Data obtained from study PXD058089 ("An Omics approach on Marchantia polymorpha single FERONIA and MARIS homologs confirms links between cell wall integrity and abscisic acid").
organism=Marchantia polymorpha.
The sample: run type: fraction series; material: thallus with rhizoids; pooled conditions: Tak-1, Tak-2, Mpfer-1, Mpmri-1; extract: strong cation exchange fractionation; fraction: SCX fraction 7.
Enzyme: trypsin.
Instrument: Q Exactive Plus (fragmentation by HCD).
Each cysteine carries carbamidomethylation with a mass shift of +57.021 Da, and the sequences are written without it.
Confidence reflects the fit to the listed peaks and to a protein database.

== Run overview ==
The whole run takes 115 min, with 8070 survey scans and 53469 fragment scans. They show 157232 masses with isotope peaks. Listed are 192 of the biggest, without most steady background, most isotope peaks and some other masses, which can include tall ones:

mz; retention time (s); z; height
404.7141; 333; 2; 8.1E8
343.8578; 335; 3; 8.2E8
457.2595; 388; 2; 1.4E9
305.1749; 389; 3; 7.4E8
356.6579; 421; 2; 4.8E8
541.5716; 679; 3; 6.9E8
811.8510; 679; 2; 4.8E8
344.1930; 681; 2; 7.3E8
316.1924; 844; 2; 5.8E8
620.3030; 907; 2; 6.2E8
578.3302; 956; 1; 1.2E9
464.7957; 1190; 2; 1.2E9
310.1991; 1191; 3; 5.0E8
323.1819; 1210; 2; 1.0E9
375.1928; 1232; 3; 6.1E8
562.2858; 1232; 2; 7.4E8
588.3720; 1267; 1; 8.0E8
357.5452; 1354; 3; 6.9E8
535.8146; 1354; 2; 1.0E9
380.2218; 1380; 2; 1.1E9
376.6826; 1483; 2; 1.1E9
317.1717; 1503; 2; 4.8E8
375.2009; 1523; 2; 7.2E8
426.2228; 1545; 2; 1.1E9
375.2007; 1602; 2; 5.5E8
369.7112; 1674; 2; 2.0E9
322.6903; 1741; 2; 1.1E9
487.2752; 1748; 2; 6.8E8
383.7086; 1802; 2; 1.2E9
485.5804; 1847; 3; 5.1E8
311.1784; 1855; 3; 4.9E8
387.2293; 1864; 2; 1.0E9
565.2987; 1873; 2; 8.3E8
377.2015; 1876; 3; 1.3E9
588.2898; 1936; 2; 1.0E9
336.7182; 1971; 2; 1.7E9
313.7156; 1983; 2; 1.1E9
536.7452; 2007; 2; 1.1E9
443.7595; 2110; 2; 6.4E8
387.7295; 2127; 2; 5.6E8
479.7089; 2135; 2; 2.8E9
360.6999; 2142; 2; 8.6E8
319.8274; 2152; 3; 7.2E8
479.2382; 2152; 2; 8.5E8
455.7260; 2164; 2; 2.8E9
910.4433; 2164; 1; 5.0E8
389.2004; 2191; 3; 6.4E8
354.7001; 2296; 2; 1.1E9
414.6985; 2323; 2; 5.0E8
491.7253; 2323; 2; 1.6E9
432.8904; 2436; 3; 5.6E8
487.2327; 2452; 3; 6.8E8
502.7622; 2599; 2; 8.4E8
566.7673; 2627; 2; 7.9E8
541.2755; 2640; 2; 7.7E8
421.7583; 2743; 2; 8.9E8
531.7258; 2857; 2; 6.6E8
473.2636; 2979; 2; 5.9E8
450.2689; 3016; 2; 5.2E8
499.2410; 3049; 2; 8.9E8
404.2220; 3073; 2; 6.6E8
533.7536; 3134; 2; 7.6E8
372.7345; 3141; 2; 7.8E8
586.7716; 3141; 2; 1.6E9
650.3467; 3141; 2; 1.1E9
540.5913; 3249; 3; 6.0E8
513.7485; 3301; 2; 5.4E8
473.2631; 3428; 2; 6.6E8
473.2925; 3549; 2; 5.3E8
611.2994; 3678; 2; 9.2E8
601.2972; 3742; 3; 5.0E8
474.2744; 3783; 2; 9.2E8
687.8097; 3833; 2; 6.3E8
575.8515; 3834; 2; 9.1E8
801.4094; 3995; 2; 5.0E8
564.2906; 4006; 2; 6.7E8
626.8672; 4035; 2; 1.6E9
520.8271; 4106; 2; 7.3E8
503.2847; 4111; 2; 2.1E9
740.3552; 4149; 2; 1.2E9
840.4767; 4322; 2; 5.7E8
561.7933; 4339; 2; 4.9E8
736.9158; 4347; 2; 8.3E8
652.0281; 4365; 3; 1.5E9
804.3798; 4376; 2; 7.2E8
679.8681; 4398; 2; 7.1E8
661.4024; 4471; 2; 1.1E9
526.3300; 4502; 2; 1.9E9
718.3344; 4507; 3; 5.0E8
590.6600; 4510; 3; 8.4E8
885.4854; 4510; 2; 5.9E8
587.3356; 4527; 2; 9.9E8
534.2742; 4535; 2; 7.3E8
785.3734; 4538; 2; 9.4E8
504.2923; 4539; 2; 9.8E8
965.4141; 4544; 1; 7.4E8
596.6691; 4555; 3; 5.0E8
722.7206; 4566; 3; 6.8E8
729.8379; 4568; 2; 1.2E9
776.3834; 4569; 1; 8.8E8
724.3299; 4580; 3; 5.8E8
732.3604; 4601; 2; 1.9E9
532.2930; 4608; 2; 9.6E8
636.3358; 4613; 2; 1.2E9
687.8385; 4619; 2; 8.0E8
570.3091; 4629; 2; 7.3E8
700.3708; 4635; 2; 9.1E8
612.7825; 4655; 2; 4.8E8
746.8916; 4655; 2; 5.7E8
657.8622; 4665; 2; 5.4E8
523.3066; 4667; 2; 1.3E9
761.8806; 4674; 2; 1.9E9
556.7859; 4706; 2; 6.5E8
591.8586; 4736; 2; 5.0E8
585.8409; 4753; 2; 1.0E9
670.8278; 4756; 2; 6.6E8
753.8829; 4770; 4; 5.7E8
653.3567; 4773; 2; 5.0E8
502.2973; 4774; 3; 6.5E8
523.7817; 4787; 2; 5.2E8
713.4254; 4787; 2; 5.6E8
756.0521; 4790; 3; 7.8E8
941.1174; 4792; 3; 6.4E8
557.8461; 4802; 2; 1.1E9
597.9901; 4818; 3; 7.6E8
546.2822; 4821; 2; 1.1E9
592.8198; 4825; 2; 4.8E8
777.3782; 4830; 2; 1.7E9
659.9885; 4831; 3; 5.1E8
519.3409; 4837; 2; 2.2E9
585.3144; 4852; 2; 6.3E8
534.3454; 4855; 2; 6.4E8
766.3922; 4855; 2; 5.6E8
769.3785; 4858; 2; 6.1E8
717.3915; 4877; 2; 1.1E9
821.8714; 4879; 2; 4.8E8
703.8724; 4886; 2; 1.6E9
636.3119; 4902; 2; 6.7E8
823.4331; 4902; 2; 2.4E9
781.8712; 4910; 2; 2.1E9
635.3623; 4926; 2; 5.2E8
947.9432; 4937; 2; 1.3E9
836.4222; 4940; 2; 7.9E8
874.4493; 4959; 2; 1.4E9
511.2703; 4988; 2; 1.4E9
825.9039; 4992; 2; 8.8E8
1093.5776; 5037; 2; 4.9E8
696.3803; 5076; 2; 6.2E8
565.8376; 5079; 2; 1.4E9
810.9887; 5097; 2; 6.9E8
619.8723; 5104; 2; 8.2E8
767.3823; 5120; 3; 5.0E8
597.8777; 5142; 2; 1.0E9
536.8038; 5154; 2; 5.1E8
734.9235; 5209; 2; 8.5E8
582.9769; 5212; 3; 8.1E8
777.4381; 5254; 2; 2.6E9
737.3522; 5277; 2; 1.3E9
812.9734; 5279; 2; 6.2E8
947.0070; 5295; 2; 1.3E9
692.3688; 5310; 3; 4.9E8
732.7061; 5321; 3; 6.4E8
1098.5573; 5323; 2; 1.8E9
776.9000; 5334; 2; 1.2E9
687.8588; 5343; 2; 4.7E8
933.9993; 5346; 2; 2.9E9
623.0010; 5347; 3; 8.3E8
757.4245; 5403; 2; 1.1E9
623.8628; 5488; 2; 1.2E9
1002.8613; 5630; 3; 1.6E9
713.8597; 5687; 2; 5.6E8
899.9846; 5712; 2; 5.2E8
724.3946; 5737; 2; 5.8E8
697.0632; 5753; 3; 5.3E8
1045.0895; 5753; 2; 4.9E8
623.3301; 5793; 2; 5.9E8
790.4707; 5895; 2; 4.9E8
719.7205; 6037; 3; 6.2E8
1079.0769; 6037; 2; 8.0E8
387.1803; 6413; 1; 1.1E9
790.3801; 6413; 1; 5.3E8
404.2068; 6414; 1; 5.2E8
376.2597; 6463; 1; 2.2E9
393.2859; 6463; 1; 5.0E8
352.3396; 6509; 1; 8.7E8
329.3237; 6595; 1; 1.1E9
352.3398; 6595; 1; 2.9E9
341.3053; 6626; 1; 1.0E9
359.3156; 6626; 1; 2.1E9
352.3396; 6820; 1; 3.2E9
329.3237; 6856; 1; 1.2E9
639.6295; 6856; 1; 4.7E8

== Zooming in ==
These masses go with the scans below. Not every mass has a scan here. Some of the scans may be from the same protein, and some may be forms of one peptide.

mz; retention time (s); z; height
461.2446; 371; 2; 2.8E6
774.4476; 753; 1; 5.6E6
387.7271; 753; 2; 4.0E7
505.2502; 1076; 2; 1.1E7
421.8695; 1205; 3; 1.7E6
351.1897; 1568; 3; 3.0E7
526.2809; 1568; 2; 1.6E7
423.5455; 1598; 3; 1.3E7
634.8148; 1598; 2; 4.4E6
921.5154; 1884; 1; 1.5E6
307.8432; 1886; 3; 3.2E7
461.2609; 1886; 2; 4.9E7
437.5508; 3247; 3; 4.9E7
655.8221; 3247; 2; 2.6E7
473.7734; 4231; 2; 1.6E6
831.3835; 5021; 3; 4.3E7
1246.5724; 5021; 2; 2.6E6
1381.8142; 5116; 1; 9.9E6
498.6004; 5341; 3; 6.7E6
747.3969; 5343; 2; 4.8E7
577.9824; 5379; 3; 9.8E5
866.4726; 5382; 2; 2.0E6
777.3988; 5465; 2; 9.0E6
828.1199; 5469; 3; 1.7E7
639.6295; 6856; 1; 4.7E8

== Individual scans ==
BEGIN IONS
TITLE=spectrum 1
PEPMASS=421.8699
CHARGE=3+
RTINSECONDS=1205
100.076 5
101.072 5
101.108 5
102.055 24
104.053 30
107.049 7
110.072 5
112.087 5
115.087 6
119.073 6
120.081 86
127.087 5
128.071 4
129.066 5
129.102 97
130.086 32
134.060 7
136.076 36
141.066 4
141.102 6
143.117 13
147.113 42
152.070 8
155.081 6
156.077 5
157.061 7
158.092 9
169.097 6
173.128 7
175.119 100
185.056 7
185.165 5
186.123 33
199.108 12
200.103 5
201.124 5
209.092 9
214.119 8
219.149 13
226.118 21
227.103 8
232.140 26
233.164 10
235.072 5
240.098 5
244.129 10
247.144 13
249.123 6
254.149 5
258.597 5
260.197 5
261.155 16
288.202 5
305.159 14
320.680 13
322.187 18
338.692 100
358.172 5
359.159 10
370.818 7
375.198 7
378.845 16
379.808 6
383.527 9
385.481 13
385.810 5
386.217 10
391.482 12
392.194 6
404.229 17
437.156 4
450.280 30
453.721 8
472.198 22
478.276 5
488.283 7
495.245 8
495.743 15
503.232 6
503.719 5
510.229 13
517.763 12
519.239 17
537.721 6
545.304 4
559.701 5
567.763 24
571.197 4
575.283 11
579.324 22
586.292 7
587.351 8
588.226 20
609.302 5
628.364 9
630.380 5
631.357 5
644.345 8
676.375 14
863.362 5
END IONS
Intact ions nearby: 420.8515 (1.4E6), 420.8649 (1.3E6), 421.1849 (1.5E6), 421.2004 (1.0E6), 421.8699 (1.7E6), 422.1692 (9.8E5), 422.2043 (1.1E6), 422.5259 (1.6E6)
Matched peaks: 101.11 [Imm-K], 102.06 [Imm-E], 112.09 [Imm-R-NH3], 120.08 [Imm-F], 158.09 [y1-NH3], 175.12 [y1], 305.16 [y2-NH3], 322.19 [y2], 338.69 [y5++], 358.17 [b3], 359.16 [N(+0.98)KD internal], 450.28 [y3], 453.72 [y7++], 517.76 [y8++], 571.20 [b5-NH3], 575.28 [y9++], 579.32 [y4], 588.23 [b5], 676.38 [y5]
Likeliest peptide: NN(+0.98)KDDPEKFR
Assignment confidence: moderate
Other candidates: N(+0.98)NKDDPEKFR, very weak
The peaks do not settle the modification site.
Protein: T-complex protein 1 subunit beta (AXG93_1217s1050, A0A176VTZ8)

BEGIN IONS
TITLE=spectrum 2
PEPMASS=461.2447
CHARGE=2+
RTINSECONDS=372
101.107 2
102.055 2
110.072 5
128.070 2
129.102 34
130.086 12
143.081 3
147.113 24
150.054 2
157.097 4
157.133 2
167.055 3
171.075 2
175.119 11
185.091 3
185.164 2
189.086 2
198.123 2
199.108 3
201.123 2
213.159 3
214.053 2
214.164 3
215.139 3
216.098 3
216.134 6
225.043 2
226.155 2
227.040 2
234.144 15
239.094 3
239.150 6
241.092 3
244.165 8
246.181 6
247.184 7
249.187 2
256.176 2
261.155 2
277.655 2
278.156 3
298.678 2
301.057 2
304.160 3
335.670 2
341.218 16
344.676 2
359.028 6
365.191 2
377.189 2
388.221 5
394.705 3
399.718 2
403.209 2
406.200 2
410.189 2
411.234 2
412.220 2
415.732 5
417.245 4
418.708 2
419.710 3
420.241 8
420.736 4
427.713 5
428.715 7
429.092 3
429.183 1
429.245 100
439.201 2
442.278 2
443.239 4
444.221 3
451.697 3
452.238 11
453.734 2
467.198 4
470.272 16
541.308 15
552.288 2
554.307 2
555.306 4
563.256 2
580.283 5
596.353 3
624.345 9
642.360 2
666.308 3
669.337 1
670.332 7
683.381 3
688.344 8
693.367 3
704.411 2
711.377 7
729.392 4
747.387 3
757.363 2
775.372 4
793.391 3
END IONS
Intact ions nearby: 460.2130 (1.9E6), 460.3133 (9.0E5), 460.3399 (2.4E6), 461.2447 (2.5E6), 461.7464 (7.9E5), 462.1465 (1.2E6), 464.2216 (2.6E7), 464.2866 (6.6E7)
Matched peaks: 101.11 [Imm-K], 129.10 [y1-H2O], 130.09 [y1-NH3], 147.11 [y1], 216.13 [y2-H2O], 234.14 [y2], 239.15 [b2-NH3], 256.18 [b2], 335.67 [b6-H2O++], 344.68 [b6++], 388.22 [y4-CH4SO], 429.25 [parent-CH4SO++], 442.28 [a4], 452.24 [parent-H2O++], 470.27 [b4], 541.31 [b5], 624.35 [b6-CH4SO], 666.31 [y6], 670.33 [b6-H2O], 688.34 [b6], 711.38 [b7-CH4SO], 757.36 [b7-H2O], 775.37 [b7]
Likeliest peptide: VRVDAM(+15.99)SK
Assignment confidence: very strong
Protein: T-complex protein 1 subunit beta (AXG93_1217s1050, A0A176VTZ8)

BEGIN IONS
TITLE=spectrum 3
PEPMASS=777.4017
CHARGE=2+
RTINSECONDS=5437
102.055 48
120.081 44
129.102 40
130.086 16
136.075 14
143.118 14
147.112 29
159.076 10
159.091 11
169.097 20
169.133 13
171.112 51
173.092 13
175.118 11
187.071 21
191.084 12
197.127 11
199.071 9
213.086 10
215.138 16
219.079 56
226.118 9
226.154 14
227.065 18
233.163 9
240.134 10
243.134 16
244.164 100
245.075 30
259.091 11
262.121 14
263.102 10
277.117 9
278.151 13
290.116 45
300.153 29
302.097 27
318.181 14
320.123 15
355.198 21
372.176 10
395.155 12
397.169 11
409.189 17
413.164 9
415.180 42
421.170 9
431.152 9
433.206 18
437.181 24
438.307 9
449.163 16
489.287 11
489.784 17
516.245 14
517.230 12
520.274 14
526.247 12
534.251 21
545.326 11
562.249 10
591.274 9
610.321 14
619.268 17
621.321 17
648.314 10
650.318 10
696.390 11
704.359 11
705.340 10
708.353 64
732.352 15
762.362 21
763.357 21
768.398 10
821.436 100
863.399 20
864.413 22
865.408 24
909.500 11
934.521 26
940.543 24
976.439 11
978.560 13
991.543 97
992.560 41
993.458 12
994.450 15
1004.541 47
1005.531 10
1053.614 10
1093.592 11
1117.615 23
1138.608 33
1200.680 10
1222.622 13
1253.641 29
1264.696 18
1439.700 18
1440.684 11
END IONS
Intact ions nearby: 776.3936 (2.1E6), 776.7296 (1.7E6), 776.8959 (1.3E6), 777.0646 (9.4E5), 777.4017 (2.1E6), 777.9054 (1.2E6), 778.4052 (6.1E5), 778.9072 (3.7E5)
Matched peaks: 102.06 [Imm-E], 120.08 [Imm-F], 129.10 [y1-H2O], 130.09 [y1-NH3], 143.12 [a2], 147.11 [y1], 171.11 [b2], 226.15 [y2-H2O], 244.16 [y2], 300.15 [b3], 302.10 [GED internal], 318.18 [FGI internal], 320.12 [DFG internal], 355.20 [y3-H2O], 397.17 [b4-H2O], 415.18 [b4], 433.21 [DFGI internal], 449.16 [GEDF internal], 520.27 [y4], 534.25 [a5], 562.25 [b5], 591.27 [a6], 619.27 [b6], 621.32 [y5], 704.36 [a7], 708.35 [y6], 732.35 [b7], 821.44 [y7], 934.52 [y8], 991.54 [y9], 1138.61 [y10], 1253.64 [y11], 1439.70 [y13]
Likeliest peptide: LGEDFGIISTFEPK isolated at M+1
Assignment confidence: strong
Protein: Glutamine synthetase (Mp_1g24330, A0AAF6ATS9)
Probable co-eluting peptide: EDPALKPVLEEIETGGPAAMMK [z=3] - 245.08 [b2], 278.15 [y2], 409.19 [y3], 413.16 [b4], 526.25 [b5], 648.31 [y6], 705.34 [y7], 762.36 [y8]

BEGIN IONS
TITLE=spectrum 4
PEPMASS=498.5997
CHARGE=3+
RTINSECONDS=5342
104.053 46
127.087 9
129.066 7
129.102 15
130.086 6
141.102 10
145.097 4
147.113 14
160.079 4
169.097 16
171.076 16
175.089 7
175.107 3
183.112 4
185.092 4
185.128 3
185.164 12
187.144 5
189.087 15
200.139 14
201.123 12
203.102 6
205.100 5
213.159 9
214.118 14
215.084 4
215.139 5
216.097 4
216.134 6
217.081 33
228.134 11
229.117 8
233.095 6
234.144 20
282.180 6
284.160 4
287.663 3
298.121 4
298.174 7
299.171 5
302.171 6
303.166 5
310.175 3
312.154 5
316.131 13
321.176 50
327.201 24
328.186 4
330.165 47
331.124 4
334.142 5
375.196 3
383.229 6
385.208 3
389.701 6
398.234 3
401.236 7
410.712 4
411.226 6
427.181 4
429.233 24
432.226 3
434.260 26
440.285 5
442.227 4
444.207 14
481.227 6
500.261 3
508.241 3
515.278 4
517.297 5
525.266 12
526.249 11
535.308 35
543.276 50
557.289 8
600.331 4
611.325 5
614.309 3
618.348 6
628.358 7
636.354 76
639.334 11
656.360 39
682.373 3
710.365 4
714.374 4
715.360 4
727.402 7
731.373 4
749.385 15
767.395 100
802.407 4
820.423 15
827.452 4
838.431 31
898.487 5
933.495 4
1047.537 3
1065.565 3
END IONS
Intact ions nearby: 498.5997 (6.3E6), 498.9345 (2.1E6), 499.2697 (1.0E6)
Matched peaks: 104.05 [Imm-M], 129.10 [y1-H2O], 130.09 [y1-NH3], 147.11 [y1], 175.11 [TT-CO internal], 183.11 [LS-H2O internal], 185.09 [TT-H2O internal], 185.13 [IA internal], 185.16 [LV-CO internal], 187.14 [TL-CO internal], 189.09 [a2], 200.14 [NI-CO internal], 201.12 [LS internal], 203.10 [TT internal], 205.10 [MT-CO internal], 213.16 [LV internal], 214.12 [VN internal], 215.08 [MT-H2O internal], 215.14 [TL internal], 216.13 [y2-H2O], 217.08 [b2], 228.13 [NI internal], 229.12 [DL internal], 233.10 [MT internal], 234.14 [y2], 299.17 [NIA internal], 302.17 [a3], 303.17 [y3-H2O], 312.15 [b3-H2O], 316.13 [MTT-H2O internal], 321.18 [y3], 327.20 [LVN internal], 328.19 [DLV internal], 330.17 [b3], 334.14 [MTT internal], 375.20 [y7-H2O++], 401.24 [a4], 410.71 [y8-H2O++], 411.23 [b4-H2O], 429.23 [b4], 434.26 [y4], 440.29 [LVNI internal], 442.23 [DLVN internal], 515.28 [a5], 517.30 [y5-H2O], 525.27 [b5-H2O], 526.25 [b5-NH3], 535.31 [y5], 543.28 [b5], 618.35 [y6-H2O], 636.35 [y6], 639.33 [b6-NH3], 656.36 [b6], 710.37 [b7-NH3], 727.40 [b7], 749.39 [y7-H2O], 767.40 [y7], 820.42 [y8-H2O], 838.43 [y8], 1065.57 [y10]
Likeliest peptide: TDLVNIAMTTLSSK
Assignment confidence: very strong
Protein: T-complex protein 1 subunit beta (AXG93_1217s1050, A0A176VTZ8)

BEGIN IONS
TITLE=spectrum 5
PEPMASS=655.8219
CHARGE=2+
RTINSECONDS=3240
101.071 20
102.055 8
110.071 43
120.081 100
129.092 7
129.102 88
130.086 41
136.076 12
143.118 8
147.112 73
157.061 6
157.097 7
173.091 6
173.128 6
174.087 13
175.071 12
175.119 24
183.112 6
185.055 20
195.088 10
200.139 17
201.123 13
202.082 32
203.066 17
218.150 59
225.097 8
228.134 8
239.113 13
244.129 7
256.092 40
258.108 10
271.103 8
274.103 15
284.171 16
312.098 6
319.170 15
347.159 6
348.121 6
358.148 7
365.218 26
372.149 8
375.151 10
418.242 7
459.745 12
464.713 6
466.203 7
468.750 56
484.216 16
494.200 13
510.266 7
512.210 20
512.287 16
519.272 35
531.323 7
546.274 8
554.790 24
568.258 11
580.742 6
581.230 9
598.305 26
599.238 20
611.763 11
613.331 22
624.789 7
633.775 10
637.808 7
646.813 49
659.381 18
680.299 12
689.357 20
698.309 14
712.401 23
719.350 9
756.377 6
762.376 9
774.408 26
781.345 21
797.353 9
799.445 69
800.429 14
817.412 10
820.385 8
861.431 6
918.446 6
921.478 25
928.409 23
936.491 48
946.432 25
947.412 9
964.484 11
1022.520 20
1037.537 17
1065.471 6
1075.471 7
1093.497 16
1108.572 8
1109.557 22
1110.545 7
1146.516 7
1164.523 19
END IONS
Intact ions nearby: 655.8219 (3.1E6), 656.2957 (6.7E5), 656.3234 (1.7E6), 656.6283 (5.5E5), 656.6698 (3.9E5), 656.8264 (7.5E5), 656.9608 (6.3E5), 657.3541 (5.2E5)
Matched peaks: 110.07 [Imm-H], 120.08 [Imm-F], 129.10 [y1-H2O], 130.09 [y1-NH3], 147.11 [y1], 173.09 [AT internal], 175.07 [a2], 185.06 [b2-H2O], 200.14 [y2-H2O], 201.12 [y2-NH3], 203.07 [b2], 218.15 [y2], 225.10 [HS internal], 239.11 [TH internal], 256.09 [b3-H2O], 274.10 [b3], 365.22 [y3], 375.15 [b4], 459.75 [y8-H2O++], 464.71 [b9-H2O++], 468.75 [y8++], 484.22 [a5], 494.20 [b5-H2O], 510.27 [y9-H2O++], 512.21 [b5], 512.29 [y4], 519.27 [y9++], 546.27 [y10-NH3++], 554.79 [y10++], 581.23 [b6-H2O], 598.31 [y11++], 599.24 [b6], 613.33 [y5], 646.81 [parent-H2O++], 680.30 [b7-H2O], 698.31 [b7], 712.40 [y6], 781.35 [b8-H2O], 928.41 [b9-H2O], 936.49 [y8], 946.43 [b9], 1037.54 [y9], 1075.47 [b10-H2O], 1093.50 [b10], 1108.57 [y10], 1146.52 [b11-H2O], 1164.52 [b11]
Likeliest peptide: DSATHSVTFFAK
Assignment confidence: very strong
Protein: Globin domain-containing protein (AXG93_1112s1240, A0A176WAI3)

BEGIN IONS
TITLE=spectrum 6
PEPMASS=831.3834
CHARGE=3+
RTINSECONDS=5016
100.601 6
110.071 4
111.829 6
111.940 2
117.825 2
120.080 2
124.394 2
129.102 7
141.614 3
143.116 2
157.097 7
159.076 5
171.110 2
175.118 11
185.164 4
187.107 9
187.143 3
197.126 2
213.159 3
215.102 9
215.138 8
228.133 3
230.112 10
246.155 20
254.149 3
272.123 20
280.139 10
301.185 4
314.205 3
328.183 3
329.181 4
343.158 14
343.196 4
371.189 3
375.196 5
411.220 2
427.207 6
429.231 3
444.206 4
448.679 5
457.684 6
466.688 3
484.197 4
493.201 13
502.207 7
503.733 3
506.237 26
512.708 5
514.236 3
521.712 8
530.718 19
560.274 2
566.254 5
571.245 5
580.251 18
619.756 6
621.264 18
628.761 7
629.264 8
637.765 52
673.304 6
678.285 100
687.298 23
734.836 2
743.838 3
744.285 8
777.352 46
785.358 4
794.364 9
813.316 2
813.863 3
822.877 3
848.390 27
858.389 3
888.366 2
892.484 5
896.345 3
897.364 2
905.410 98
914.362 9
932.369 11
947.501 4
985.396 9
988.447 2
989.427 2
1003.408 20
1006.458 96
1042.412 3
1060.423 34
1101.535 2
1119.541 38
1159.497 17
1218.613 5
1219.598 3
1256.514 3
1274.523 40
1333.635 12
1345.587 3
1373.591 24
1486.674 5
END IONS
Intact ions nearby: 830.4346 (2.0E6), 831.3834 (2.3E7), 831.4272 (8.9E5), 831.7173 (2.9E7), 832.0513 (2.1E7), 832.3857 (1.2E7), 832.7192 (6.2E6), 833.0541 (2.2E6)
Matched peaks: 110.07 [Imm-H], 120.08 [Imm-F], 129.10 [GV-CO internal], 143.12 [AV-CO internal], 157.10 [GV internal], 159.08 [TG internal], 171.11 [AV internal], 175.12 [y1], 185.16 [VI-CO internal], 187.11 [VD-CO internal], 187.14 [IT-CO internal], 197.13 [IT-H2O internal], 213.16 [VI internal], 215.10 [VD internal], 215.14 [IT internal], 228.13 [AGV internal], 230.11 [TAG internal], 246.16 [y2], 272.12 [GVD internal], 280.14 [b3], 314.21 [VIT internal], 328.18 [DVI internal], 329.18 [TAGV internal], 343.16 [AGVD internal], 343.20 [ITGA internal], 371.19 [GVDV internal], 375.20 [y3], 427.21 [b4], 429.23 [DVIT internal], 444.21 [y9-H2O++], 457.68 [b9-H2O++], 466.69 [b9++], 493.20 [b10-H2O++], 502.21 [b10++], 503.73 [y10++], 506.24 [y4], 514.24 [b5], 521.71 [b11-H2O++], 530.72 [b11++], 560.27 [y11++], 571.25 [b12-H2O++], 580.25 [b12++], 621.26 [y5], 628.76 [b13-H2O++], 629.26 [b6], 637.77 [b13++], 678.29 [y6], 687.30 [b14++], 734.84 [b15-H2O++], 743.84 [b15++], 744.29 [b7], 777.35 [y7], 785.36 [b16-H2O++], 794.36 [b16++], 813.32 [b8-H2O], 813.86 [b17-H2O++], 822.88 [b17++], 848.39 [y8], 858.39 [b18++], 905.41 [y9], 914.36 [b9-H2O], 932.37 [b9], 985.40 [b10-H2O], 988.45 [y10-H2O], 989.43 [y10-NH3], 1003.41 [b10], 1006.46 [y10], 1042.41 [b11-H2O], 1060.42 [b11], 1101.54 [y11-H2O], 1119.54 [y11], 1159.50 [b12], 1218.61 [y12], 1256.51 [b13-H2O], 1274.52 [b13], 1333.64 [y13], 1345.59 [a14], 1373.59 [b14], 1486.67 [b15]
Likeliest peptide: AAHFSDDSTAGVDVITGAVGDMEAR
Assignment confidence: very strong
Protein: T-complex protein 1 subunit beta (AXG93_1217s1050, A0A176VTZ8)

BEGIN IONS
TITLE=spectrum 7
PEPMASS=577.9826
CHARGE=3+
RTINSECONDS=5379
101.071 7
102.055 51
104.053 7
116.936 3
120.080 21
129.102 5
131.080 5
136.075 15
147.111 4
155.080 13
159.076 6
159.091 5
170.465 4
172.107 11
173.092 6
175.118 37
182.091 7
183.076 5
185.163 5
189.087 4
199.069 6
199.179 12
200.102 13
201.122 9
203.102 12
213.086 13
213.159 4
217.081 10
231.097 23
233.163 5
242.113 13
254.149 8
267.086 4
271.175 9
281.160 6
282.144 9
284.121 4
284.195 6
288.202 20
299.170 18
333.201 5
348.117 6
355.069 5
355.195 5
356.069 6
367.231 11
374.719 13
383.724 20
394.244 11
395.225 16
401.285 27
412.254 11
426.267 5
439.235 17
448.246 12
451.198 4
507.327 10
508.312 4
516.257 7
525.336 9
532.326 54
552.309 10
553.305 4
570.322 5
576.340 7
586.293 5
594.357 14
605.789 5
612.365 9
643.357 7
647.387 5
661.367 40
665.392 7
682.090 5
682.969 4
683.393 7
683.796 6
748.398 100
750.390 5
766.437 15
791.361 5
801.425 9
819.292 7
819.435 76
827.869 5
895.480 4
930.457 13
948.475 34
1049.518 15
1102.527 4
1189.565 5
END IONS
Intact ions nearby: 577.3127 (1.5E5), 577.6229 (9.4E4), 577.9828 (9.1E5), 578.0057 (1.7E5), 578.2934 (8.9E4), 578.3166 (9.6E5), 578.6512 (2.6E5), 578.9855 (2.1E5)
Matched peaks: 101.07 [a1], 102.06 [Imm-E], 104.05 [Imm-M], 131.08 [SA-CO internal], 155.08 [AT-H2O internal], 159.08 [SA internal], 172.11 [a2], 173.09 [AT internal], 175.12 [y1], 182.09 [b2-H2O], 183.08 [b2-NH3], 185.16 [VL-CO internal], 189.09 [SE-CO internal], 199.07 [SE-H2O internal], 200.10 [b2], 201.12 [LS internal], 203.10 [TE-CO internal], 213.09 [TE-H2O internal], 213.16 [VL internal], 217.08 [SE internal], 231.10 [TE internal], 271.18 [a3], 281.16 [b3-H2O], 282.14 [b3-NH3], 284.20 [AVL internal], 288.20 [y2], 299.17 [b3], 394.24 [b4-H2O], 395.23 [b4-NH3], 401.29 [y3], 412.25 [b4], 507.33 [b5-H2O], 508.31 [b5-NH3], 516.26 [y9-H2O++], 525.34 [b5], 532.33 [y4], 594.36 [b6-H2O], 612.37 [b6], 643.36 [y5-H2O], 661.37 [y5], 665.39 [b7-H2O], 748.40 [y6], 766.44 [b8-H2O], 801.43 [y7-H2O], 819.44 [y7], 895.48 [b9-H2O], 948.48 [y8], 1049.52 [y9]
Likeliest peptide: QAVLLSATEASEMILR
Assignment confidence: very strong
Protein: T-complex protein 1 subunit beta (AXG93_1217s1050, A0A176VTZ8)

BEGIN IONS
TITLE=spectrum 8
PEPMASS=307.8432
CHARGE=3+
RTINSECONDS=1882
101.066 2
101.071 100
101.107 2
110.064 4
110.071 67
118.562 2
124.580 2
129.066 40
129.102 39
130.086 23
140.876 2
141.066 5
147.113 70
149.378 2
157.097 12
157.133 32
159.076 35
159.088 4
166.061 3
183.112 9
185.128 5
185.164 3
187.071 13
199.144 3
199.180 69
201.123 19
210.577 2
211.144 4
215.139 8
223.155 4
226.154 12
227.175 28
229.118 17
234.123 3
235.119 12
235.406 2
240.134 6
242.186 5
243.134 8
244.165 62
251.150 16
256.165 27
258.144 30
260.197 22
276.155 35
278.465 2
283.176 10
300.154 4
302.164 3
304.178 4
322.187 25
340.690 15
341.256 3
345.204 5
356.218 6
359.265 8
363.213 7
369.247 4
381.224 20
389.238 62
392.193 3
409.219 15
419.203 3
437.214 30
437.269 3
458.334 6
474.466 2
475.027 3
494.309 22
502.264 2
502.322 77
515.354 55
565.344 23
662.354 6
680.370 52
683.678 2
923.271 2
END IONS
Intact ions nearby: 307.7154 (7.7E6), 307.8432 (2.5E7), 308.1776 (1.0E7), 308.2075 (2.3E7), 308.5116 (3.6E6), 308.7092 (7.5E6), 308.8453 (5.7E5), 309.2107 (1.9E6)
Matched peaks: 101.07 [a2], 101.11 [Imm-K], 110.07 [Imm-H], 129.07 [b2], 129.10 [y1-H2O], 130.09 [y1-NH3], 147.11 [y1], 226.15 [y2-H2O], 244.17 [y2], 283.18 [y5++], 300.15 [AID internal], 302.16 [parent-NH3+++], 322.19 [ALH internal], 340.69 [y6++], 363.21 [y3-H2O], 381.22 [y3], 437.21 [DALH internal], 494.31 [y4], 565.34 [y5], 662.35 [y6-H2O], 680.37 [y6]
Likeliest peptide: GAIDALHPK
Assignment confidence: very strong
Protein: Globin domain-containing protein (AXG93_1112s1240, A0A176WAI3)

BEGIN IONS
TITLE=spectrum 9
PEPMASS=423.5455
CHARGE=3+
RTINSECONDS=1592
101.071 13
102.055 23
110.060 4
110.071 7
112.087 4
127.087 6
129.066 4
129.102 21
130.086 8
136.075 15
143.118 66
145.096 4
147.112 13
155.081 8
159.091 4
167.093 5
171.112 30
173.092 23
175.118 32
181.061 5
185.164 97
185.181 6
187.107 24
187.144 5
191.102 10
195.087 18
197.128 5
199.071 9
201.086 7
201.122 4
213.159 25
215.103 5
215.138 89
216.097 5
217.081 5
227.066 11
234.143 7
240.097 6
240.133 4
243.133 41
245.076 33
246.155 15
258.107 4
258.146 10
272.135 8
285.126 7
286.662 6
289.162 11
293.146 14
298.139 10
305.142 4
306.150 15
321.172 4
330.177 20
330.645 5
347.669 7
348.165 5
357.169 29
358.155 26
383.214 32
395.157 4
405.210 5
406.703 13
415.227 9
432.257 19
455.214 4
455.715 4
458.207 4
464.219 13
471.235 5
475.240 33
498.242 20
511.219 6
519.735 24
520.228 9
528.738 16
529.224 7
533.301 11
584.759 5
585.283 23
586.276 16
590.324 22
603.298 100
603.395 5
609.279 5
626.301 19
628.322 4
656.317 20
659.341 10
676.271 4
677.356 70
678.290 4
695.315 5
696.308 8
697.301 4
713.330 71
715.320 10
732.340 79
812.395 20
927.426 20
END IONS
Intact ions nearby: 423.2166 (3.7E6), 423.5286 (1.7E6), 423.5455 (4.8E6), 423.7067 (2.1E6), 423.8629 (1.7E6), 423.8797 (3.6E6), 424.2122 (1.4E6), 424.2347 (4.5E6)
Matched peaks: 101.07 [Imm-Q], 102.06 [Imm-E], 110.07 [Imm-H], 112.09 [Imm-R-NH3], 175.12 [y1], 185.16 [a2], 213.16 [b2], 246.16 [y2], 305.14 [y5-NH3++], 348.17 [y6-H2O++], 357.17 [y6++], 383.21 [y3], 406.70 [y7++], 455.21 [y8-H2O++], 455.72 [y8-H2O++ 13C], 464.22 [y8++], 498.24 [y4], 519.74 [y9-H2O++], 520.23 [y9-NH3++], 528.74 [y9++], 585.28 [y10++], 609.28 [y5-NH3], 626.30 [y5], 695.32 [y6-H2O], 696.31 [y6-NH3], 713.33 [y6], 812.40 [y7], 927.43 [y8]
Likeliest peptide: VLEDVSQDHAR
Assignment confidence: very strong
Protein: Autophagy-related protein 3 (Mp_7g11950, A0AAF6BYL4)

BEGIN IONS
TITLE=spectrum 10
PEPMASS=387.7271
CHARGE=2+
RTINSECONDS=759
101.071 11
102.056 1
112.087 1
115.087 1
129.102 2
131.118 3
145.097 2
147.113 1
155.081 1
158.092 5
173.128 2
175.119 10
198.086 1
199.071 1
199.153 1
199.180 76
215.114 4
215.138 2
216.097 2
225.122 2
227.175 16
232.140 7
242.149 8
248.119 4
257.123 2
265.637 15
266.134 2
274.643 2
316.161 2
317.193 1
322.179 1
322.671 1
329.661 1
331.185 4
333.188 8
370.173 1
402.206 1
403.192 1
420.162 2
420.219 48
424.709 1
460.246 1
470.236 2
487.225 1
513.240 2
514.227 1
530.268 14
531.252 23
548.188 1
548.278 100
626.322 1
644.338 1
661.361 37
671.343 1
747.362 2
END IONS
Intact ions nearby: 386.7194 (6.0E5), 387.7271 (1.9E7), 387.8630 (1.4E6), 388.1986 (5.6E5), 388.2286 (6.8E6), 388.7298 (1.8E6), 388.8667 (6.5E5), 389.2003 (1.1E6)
Matched peaks: 101.07 [Imm-Q], 112.09 [Imm-R-NH3], 158.09 [y1-NH3], 175.12 [y1], 198.09 [QS-H2O internal], 199.18 [a2], 215.11 [y2-NH3], 216.10 [QS internal], 227.18 [b2], 232.14 [y2], 242.15 [LQ internal], 265.64 [y5-H2O++], 274.64 [y5++], 316.16 [y3-NH3], 322.18 [y6-H2O++], 322.67 [y6-NH3++], 331.19 [y6++], 333.19 [y3], 402.21 [y4-H2O], 403.19 [y4-NH3], 420.22 [y4], 530.27 [y5-H2O], 531.25 [y5-NH3], 548.28 [y5], 644.34 [y6-NH3], 661.36 [y6]
Likeliest peptide: ILQSTGR
Assignment confidence: very strong
Protein: T-complex protein 1 subunit beta (AXG93_1217s1050, A0A176VTZ8)

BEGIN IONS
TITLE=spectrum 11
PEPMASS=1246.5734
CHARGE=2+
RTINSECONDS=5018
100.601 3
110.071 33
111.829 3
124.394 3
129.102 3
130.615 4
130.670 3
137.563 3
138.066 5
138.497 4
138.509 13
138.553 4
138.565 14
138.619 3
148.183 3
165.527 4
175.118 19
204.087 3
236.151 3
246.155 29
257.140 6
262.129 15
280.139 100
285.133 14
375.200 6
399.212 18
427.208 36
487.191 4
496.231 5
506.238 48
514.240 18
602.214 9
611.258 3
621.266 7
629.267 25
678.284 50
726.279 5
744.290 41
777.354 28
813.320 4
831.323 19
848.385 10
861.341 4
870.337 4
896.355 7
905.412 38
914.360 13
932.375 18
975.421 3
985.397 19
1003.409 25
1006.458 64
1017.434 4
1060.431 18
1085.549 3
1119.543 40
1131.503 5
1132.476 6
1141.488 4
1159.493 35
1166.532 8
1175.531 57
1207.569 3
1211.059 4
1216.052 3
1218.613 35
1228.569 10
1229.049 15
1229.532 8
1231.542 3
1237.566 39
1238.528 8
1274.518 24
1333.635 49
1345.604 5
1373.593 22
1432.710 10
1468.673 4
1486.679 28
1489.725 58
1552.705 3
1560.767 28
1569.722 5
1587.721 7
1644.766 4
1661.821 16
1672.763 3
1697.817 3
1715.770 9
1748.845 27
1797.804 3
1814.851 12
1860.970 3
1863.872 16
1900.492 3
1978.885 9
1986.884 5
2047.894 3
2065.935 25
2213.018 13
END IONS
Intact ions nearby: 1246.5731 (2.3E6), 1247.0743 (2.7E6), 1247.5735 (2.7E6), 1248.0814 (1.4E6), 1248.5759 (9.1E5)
The same neutral mass as scan 6, in a different charge state and at about the same time. The peaks in common include scan 6's y6, y7, y8, y9, y10, y11, y12 and y13.
Matched peaks: 110.07 [Imm-H], 175.12 [y1], 246.16 [y2], 257.14 [HF-CO internal], 262.13 [b3-H2O], 280.14 [b3], 285.13 [HF internal], 375.20 [y3], 399.21 [a4], 427.21 [b4], 487.19 [HFSD internal], 496.23 [b5-H2O], 506.24 [y4], 514.24 [b5], 611.26 [b6-H2O], 621.27 [y5], 629.27 [b6], 678.28 [y6], 726.28 [b7-H2O], 744.29 [b7], 777.35 [y7], 813.32 [b8-H2O], 831.32 [b8], 848.39 [y8], 905.41 [y9], 914.36 [b9-H2O], 932.38 [b9], 975.42 [a10], 985.40 [b10-H2O], 1003.41 [b10], 1006.46 [y10], 1060.43 [b11], 1119.54 [y11], 1131.50 [a12], 1141.49 [b12-H2O], 1159.49 [b12], 1166.53 [y23-H2O++], 1175.53 [y23++], 1211.06 [y24++], 1218.61 [y12], 1237.57 [parent-H2O++], 1274.52 [b13], 1333.64 [y13], 1345.60 [a14], 1373.59 [b14], 1432.71 [y14], 1468.67 [b15-H2O], 1486.68 [b15], 1489.73 [y15], 1560.77 [y16], 1569.72 [b16-H2O], 1587.72 [b16], 1661.82 [y17], 1715.77 [b18], 1748.85 [y18], 1814.85 [b19], 1863.87 [y19], 1978.89 [y20], 1986.88 [b21], 2065.94 [y21], 2213.02 [y22]
Likeliest peptide: AAHFSDDSTAGVDVITGAVGDMEAR
Assignment confidence: very strong
Protein: T-complex protein 1 subunit beta (AXG93_1217s1050, A0A176VTZ8)

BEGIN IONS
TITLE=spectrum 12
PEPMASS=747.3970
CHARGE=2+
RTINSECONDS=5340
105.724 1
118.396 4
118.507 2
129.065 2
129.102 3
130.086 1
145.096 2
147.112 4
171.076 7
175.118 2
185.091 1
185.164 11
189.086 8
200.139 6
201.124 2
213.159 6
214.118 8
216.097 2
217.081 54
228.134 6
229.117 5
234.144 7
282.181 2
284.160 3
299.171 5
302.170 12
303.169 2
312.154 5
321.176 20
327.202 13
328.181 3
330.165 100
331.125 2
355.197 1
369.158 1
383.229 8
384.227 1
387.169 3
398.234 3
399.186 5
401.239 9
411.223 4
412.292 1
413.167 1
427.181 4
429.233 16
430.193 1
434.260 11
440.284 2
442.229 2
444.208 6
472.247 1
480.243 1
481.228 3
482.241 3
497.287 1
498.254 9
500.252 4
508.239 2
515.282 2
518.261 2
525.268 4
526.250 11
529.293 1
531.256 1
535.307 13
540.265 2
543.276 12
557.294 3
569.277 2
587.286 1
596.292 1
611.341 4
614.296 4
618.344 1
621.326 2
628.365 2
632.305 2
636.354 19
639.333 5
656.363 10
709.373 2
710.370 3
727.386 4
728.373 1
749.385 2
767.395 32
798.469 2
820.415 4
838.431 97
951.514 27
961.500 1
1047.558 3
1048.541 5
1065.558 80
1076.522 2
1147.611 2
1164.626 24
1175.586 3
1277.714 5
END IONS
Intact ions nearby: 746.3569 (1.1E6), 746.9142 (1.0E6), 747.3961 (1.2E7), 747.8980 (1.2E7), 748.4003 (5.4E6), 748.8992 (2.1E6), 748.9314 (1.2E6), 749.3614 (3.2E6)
The same neutral mass as scan 4, at another charge and at about the same time. The peaks in common include that scan's y2, y3, y4, y5, y6, y7, y8 and y10.
Matched peaks: 129.10 [y1-H2O], 130.09 [y1-NH3], 147.11 [y1], 185.16 [LV-CO internal], 189.09 [a2], 200.14 [NI-CO internal], 201.12 [LS internal], 213.16 [LV internal], 214.12 [VN internal], 217.08 [b2], 228.13 [NI internal], 229.12 [DL internal], 234.14 [y2], 299.17 [NIA internal], 302.17 [a3], 312.15 [b3-H2O], 321.18 [y3], 327.20 [LVN internal], 330.17 [b3], 401.24 [a4], 411.22 [b4-H2O], 429.23 [b4], 434.26 [y4], 440.28 [LVNI internal], 442.23 [DLVN internal], 515.28 [a5], 525.27 [b5-H2O], 526.25 [b5-NH3], 535.31 [y5], 543.28 [b5], 618.34 [y6-H2O], 628.37 [a6], 636.35 [y6], 639.33 [b6-NH3], 656.36 [b6], 710.37 [b7-NH3], 749.39 [y7-H2O], 767.40 [y7], 820.42 [y8-H2O], 838.43 [y8], 951.51 [y9], 1048.54 [y10-NH3], 1065.56 [y10], 1164.63 [y11], 1277.71 [y12]
Likeliest peptide: TDLVNIAMTTLSSK
Assignment confidence: very strong
Protein: T-complex protein 1 subunit beta (AXG93_1217s1050, A0A176VTZ8)

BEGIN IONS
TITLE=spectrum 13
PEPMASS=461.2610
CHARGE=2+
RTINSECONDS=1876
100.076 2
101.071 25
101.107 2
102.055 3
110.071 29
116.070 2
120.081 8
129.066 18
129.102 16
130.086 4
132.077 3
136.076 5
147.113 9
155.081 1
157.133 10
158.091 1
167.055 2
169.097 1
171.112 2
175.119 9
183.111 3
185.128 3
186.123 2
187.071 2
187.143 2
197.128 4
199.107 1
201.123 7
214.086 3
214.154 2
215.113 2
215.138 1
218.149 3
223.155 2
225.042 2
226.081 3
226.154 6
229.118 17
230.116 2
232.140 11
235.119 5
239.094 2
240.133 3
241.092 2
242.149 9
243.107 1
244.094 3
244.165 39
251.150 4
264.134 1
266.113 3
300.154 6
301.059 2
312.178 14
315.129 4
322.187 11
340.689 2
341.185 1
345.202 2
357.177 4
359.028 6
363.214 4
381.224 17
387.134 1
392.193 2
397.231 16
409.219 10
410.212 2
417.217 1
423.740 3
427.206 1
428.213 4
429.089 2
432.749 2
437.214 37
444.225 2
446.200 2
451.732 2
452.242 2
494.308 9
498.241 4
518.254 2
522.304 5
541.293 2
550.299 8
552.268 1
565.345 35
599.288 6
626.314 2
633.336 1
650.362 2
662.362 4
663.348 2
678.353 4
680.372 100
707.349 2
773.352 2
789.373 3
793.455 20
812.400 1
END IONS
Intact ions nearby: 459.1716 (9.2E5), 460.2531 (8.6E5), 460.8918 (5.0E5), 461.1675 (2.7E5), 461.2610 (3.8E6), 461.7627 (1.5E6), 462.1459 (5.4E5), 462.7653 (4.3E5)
Same neutral mass as scan 8, at another charge and at about the same time. Shared peaks include that scan's b2, y1, y2, y3, y4, y5, y6 and y6++.
Matched peaks: 101.07 [a2], 101.11 [Imm-K], 110.07 [Imm-H], 129.07 [b2], 129.10 [y1-H2O], 130.09 [y1-NH3], 147.11 [y1], 157.13 [AI-CO internal], 185.13 [AI internal], 187.07 [DA internal], 201.12 [ID-CO internal], 214.15 [a3], 223.16 [LH-CO internal], 226.15 [y2-H2O], 229.12 [ID internal], 235.12 [HP internal], 242.15 [b3], 244.17 [y2], 251.15 [LH internal], 300.15 [AID internal], 322.19 [ALH internal], 340.69 [y6++], 357.18 [b4], 363.21 [y3-H2O], 381.22 [y3], 397.23 [y7++], 423.74 [y8-H2O++], 428.21 [b5], 432.75 [y8++], 437.21 [DALH internal], 494.31 [y4], 541.29 [b6], 565.35 [y5], 650.36 [a7], 662.36 [y6-H2O], 663.35 [y6-NH3], 678.35 [b7], 680.37 [y6], 793.46 [y7]
Likeliest peptide: GAIDALHPK
Assignment confidence: very strong
Protein: Globin domain-containing protein (AXG93_1112s1240, A0A176WAI3)

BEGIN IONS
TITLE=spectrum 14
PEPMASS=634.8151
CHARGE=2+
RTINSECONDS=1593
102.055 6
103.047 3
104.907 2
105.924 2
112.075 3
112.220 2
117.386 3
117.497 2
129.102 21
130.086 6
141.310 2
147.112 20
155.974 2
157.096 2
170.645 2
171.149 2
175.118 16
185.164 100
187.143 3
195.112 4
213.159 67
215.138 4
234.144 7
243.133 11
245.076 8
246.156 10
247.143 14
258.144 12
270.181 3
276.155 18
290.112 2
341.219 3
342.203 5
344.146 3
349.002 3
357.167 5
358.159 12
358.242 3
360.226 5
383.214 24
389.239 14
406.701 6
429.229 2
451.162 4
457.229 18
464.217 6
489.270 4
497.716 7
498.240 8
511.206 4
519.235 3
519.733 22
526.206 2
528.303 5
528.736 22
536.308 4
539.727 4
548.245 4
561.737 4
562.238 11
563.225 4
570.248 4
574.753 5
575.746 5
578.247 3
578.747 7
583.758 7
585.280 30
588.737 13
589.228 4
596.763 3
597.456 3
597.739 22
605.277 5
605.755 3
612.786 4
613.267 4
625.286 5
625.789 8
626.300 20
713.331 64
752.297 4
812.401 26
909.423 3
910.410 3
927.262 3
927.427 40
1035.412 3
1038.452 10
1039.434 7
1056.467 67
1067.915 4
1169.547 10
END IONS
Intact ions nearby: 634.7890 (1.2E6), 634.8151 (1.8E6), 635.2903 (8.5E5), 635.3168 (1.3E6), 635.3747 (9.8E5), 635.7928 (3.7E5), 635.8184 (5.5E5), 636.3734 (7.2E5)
The same neutral mass as scan 9, at another charge and at about the same time. Recurring here: scan 9's y6, y6++, y7, y7++, y8, y8++, y9++ and y10++.
Matched peaks: 102.06 [Imm-E], 175.12 [y1], 185.16 [a2], 213.16 [b2], 215.14 [LE-CO internal], 243.13 [LE internal], 245.08 [ED internal], 246.16 [y2], 342.20 [b3], 344.15 [EDV internal], 357.17 [y6++], 358.16 [LED internal], 383.21 [y3], 406.70 [y7++], 457.23 [b4], 464.22 [y8++], 498.24 [y4], 519.73 [y9-H2O++], 528.74 [y9++], 585.28 [y10++], 626.30 [y5], 713.33 [y6], 812.40 [y7], 909.42 [y8-H2O], 927.43 [y8], 1038.45 [y9-H2O], 1039.43 [y9-NH3], 1056.47 [y9], 1169.55 [y10]
Likeliest peptide: VLEDVSQDHAR
Assignment confidence: very strong
Protein: Autophagy-related protein 3 (Mp_7g11950, A0AAF6BYL4)

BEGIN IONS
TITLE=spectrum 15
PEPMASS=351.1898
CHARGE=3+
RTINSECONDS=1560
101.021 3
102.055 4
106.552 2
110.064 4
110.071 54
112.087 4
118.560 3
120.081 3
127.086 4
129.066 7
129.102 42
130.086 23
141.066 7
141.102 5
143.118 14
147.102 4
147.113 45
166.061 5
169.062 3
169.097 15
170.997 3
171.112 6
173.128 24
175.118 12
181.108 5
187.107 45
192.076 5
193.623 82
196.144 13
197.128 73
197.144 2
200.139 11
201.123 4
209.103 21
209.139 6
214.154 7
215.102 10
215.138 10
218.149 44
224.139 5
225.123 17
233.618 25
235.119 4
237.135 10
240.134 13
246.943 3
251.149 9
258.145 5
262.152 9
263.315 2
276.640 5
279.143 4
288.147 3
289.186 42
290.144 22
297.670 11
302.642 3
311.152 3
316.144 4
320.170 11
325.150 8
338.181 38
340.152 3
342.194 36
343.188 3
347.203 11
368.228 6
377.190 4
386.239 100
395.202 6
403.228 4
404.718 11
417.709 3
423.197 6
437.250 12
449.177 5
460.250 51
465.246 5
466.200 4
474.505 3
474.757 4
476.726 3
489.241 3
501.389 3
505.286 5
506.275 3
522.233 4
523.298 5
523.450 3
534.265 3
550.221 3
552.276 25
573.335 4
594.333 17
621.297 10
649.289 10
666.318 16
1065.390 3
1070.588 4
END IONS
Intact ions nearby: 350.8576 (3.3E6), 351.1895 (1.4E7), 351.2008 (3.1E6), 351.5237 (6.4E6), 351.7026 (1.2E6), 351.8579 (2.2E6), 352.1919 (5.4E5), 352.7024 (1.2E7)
Matched peaks: 110.07 [Imm-H], 129.10 [y1-H2O], 130.09 [y1-NH3], 141.10 [PA-CO internal], 147.11 [y1], 169.10 [PA internal], 173.13 [a2], 187.11 [VD-CO internal], 193.62 [y4++], 200.14 [y2-H2O], 201.12 [b2], 209.14 [HV-CO internal], 215.10 [VD internal], 218.15 [y2], 237.14 [HV internal], 240.13 [PAA internal], 251.15 [LH internal], 276.64 [b5++], 289.19 [y3], 320.17 [b3-H2O], 325.15 [b6-NH3++], 338.18 [b3], 368.23 [y4-H2O], 386.24 [y4], 417.71 [b8++], 437.25 [b4], 465.25 [LHVD internal], 466.20 [HVDN internal], 534.27 [b5-H2O], 552.28 [b5], 649.29 [b6-NH3], 666.32 [b6]
Likeliest peptide: SLHVDNPAAK
Assignment confidence: very strong
Protein: T-complex protein 1 subunit beta (AXG93_1217s1050, A0A176VTZ8)

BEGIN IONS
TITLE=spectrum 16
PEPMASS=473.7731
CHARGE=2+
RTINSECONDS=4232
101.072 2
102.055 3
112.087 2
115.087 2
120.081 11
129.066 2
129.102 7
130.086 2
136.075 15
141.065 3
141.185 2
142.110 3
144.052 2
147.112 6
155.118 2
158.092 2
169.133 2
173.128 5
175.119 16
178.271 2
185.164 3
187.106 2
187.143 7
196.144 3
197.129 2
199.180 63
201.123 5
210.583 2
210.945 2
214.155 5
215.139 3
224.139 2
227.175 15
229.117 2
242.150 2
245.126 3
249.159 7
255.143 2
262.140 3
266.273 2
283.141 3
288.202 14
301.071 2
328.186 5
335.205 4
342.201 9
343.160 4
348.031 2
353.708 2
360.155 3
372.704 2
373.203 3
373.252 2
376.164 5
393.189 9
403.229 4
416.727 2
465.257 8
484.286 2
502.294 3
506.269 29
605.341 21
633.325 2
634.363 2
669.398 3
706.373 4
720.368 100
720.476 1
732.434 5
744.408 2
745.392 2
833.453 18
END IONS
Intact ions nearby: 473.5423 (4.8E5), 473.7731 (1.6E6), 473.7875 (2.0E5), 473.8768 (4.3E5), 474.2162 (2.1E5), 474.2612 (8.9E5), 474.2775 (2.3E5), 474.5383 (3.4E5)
Matched peaks: 112.09 [Imm-R-NH3], 158.09 [y1-NH3], 175.12 [y1], 199.18 [a2], 201.12 [ID-CO internal], 227.18 [b2], 229.12 [ID internal], 245.13 [y2-NH3], 328.19 [IDV internal], 342.20 [b3], 376.16 [y3-NH3], 393.19 [y3], 465.26 [parent-NH3++], 506.27 [y4], 605.34 [y5], 720.37 [y6], 833.45 [y7]
Likeliest peptide: IIDVLMSR
Assignment confidence: very strong
Protein: Autophagy-related protein 3 (Mp_7g11950, A0AAF6BYL4)

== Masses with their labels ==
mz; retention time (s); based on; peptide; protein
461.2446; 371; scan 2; VRVDAM(+15.99)SK; T-complex protein 1 subunit beta (A0A176VTZ8)
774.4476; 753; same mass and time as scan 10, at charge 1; ILQSTGR; T-complex protein 1 subunit beta (A0A176VTZ8)
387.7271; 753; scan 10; ILQSTGR; T-complex protein 1 subunit beta (A0A176VTZ8)
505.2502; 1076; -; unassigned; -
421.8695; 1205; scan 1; NN(+0.98)KDDPEKFR (site uncertain); T-complex protein 1 subunit beta (A0A176VTZ8)
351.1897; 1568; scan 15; SLHVDNPAAK; T-complex protein 1 subunit beta (A0A176VTZ8)
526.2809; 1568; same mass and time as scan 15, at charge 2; SLHVDNPAAK; T-complex protein 1 subunit beta (A0A176VTZ8)
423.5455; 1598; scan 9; VLEDVSQDHAR; Autophagy-related protein 3 (A0AAF6BYL4)
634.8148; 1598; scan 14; VLEDVSQDHAR; Autophagy-related protein 3 (A0AAF6BYL4)
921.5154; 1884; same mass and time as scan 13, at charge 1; GAIDALHPK; Globin domain-containing protein (A0A176WAI3)
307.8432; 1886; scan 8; GAIDALHPK; Globin domain-containing protein (A0A176WAI3)
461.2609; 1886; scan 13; GAIDALHPK; Globin domain-containing protein (A0A176WAI3)
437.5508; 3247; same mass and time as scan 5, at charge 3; DSATHSVTFFAK; Globin domain-containing protein (A0A176WAI3)
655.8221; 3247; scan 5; DSATHSVTFFAK; Globin domain-containing protein (A0A176WAI3)
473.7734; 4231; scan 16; IIDVLMSR; Autophagy-related protein 3 (A0AAF6BYL4)
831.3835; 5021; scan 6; AAHFSDDSTAGVDVITGAVGDMEAR; T-complex protein 1 subunit beta (A0A176VTZ8)
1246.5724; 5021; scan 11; AAHFSDDSTAGVDVITGAVGDMEAR; T-complex protein 1 subunit beta (A0A176VTZ8)
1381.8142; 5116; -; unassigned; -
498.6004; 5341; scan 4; TDLVNIAMTTLSSK; T-complex protein 1 subunit beta (A0A176VTZ8)
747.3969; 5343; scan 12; TDLVNIAMTTLSSK; T-complex protein 1 subunit beta (A0A176VTZ8)
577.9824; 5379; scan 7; QAVLLSATEASEMILR; T-complex protein 1 subunit beta (A0A176VTZ8)
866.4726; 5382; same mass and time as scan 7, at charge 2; QAVLLSATEASEMILR; T-complex protein 1 subunit beta (A0A176VTZ8)
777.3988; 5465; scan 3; LGEDFGIISTFEPK isolated at M+1; Glutamine synthetase (A0AAF6ATS9)
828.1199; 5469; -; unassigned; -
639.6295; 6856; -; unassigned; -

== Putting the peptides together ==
- Scans 1, 2, 4, 6, 7, 10, 11, 12 and 15: 7 peptides of T-complex protein 1 subunit beta (AXG93_1217s1050, A0A176VTZ8). These scans cover residues 97-103, 119-128, 193-216, 302-309, 513-537 and 547-562 of its 578 residues.
- Scans 5, 8 and 13: 2 peptides of Globin domain-containing protein (AXG93_1112s1240, A0A176WAI3). These scans cover residues 81-92 and 142-150 of its 272 residues.
- Scans 9, 14 and 16: 2 peptides of Autophagy-related protein 3 (Mp_7g11950, A0AAF6BYL4). These scans cover residues 232-242 and 272-279 of its 318 residues.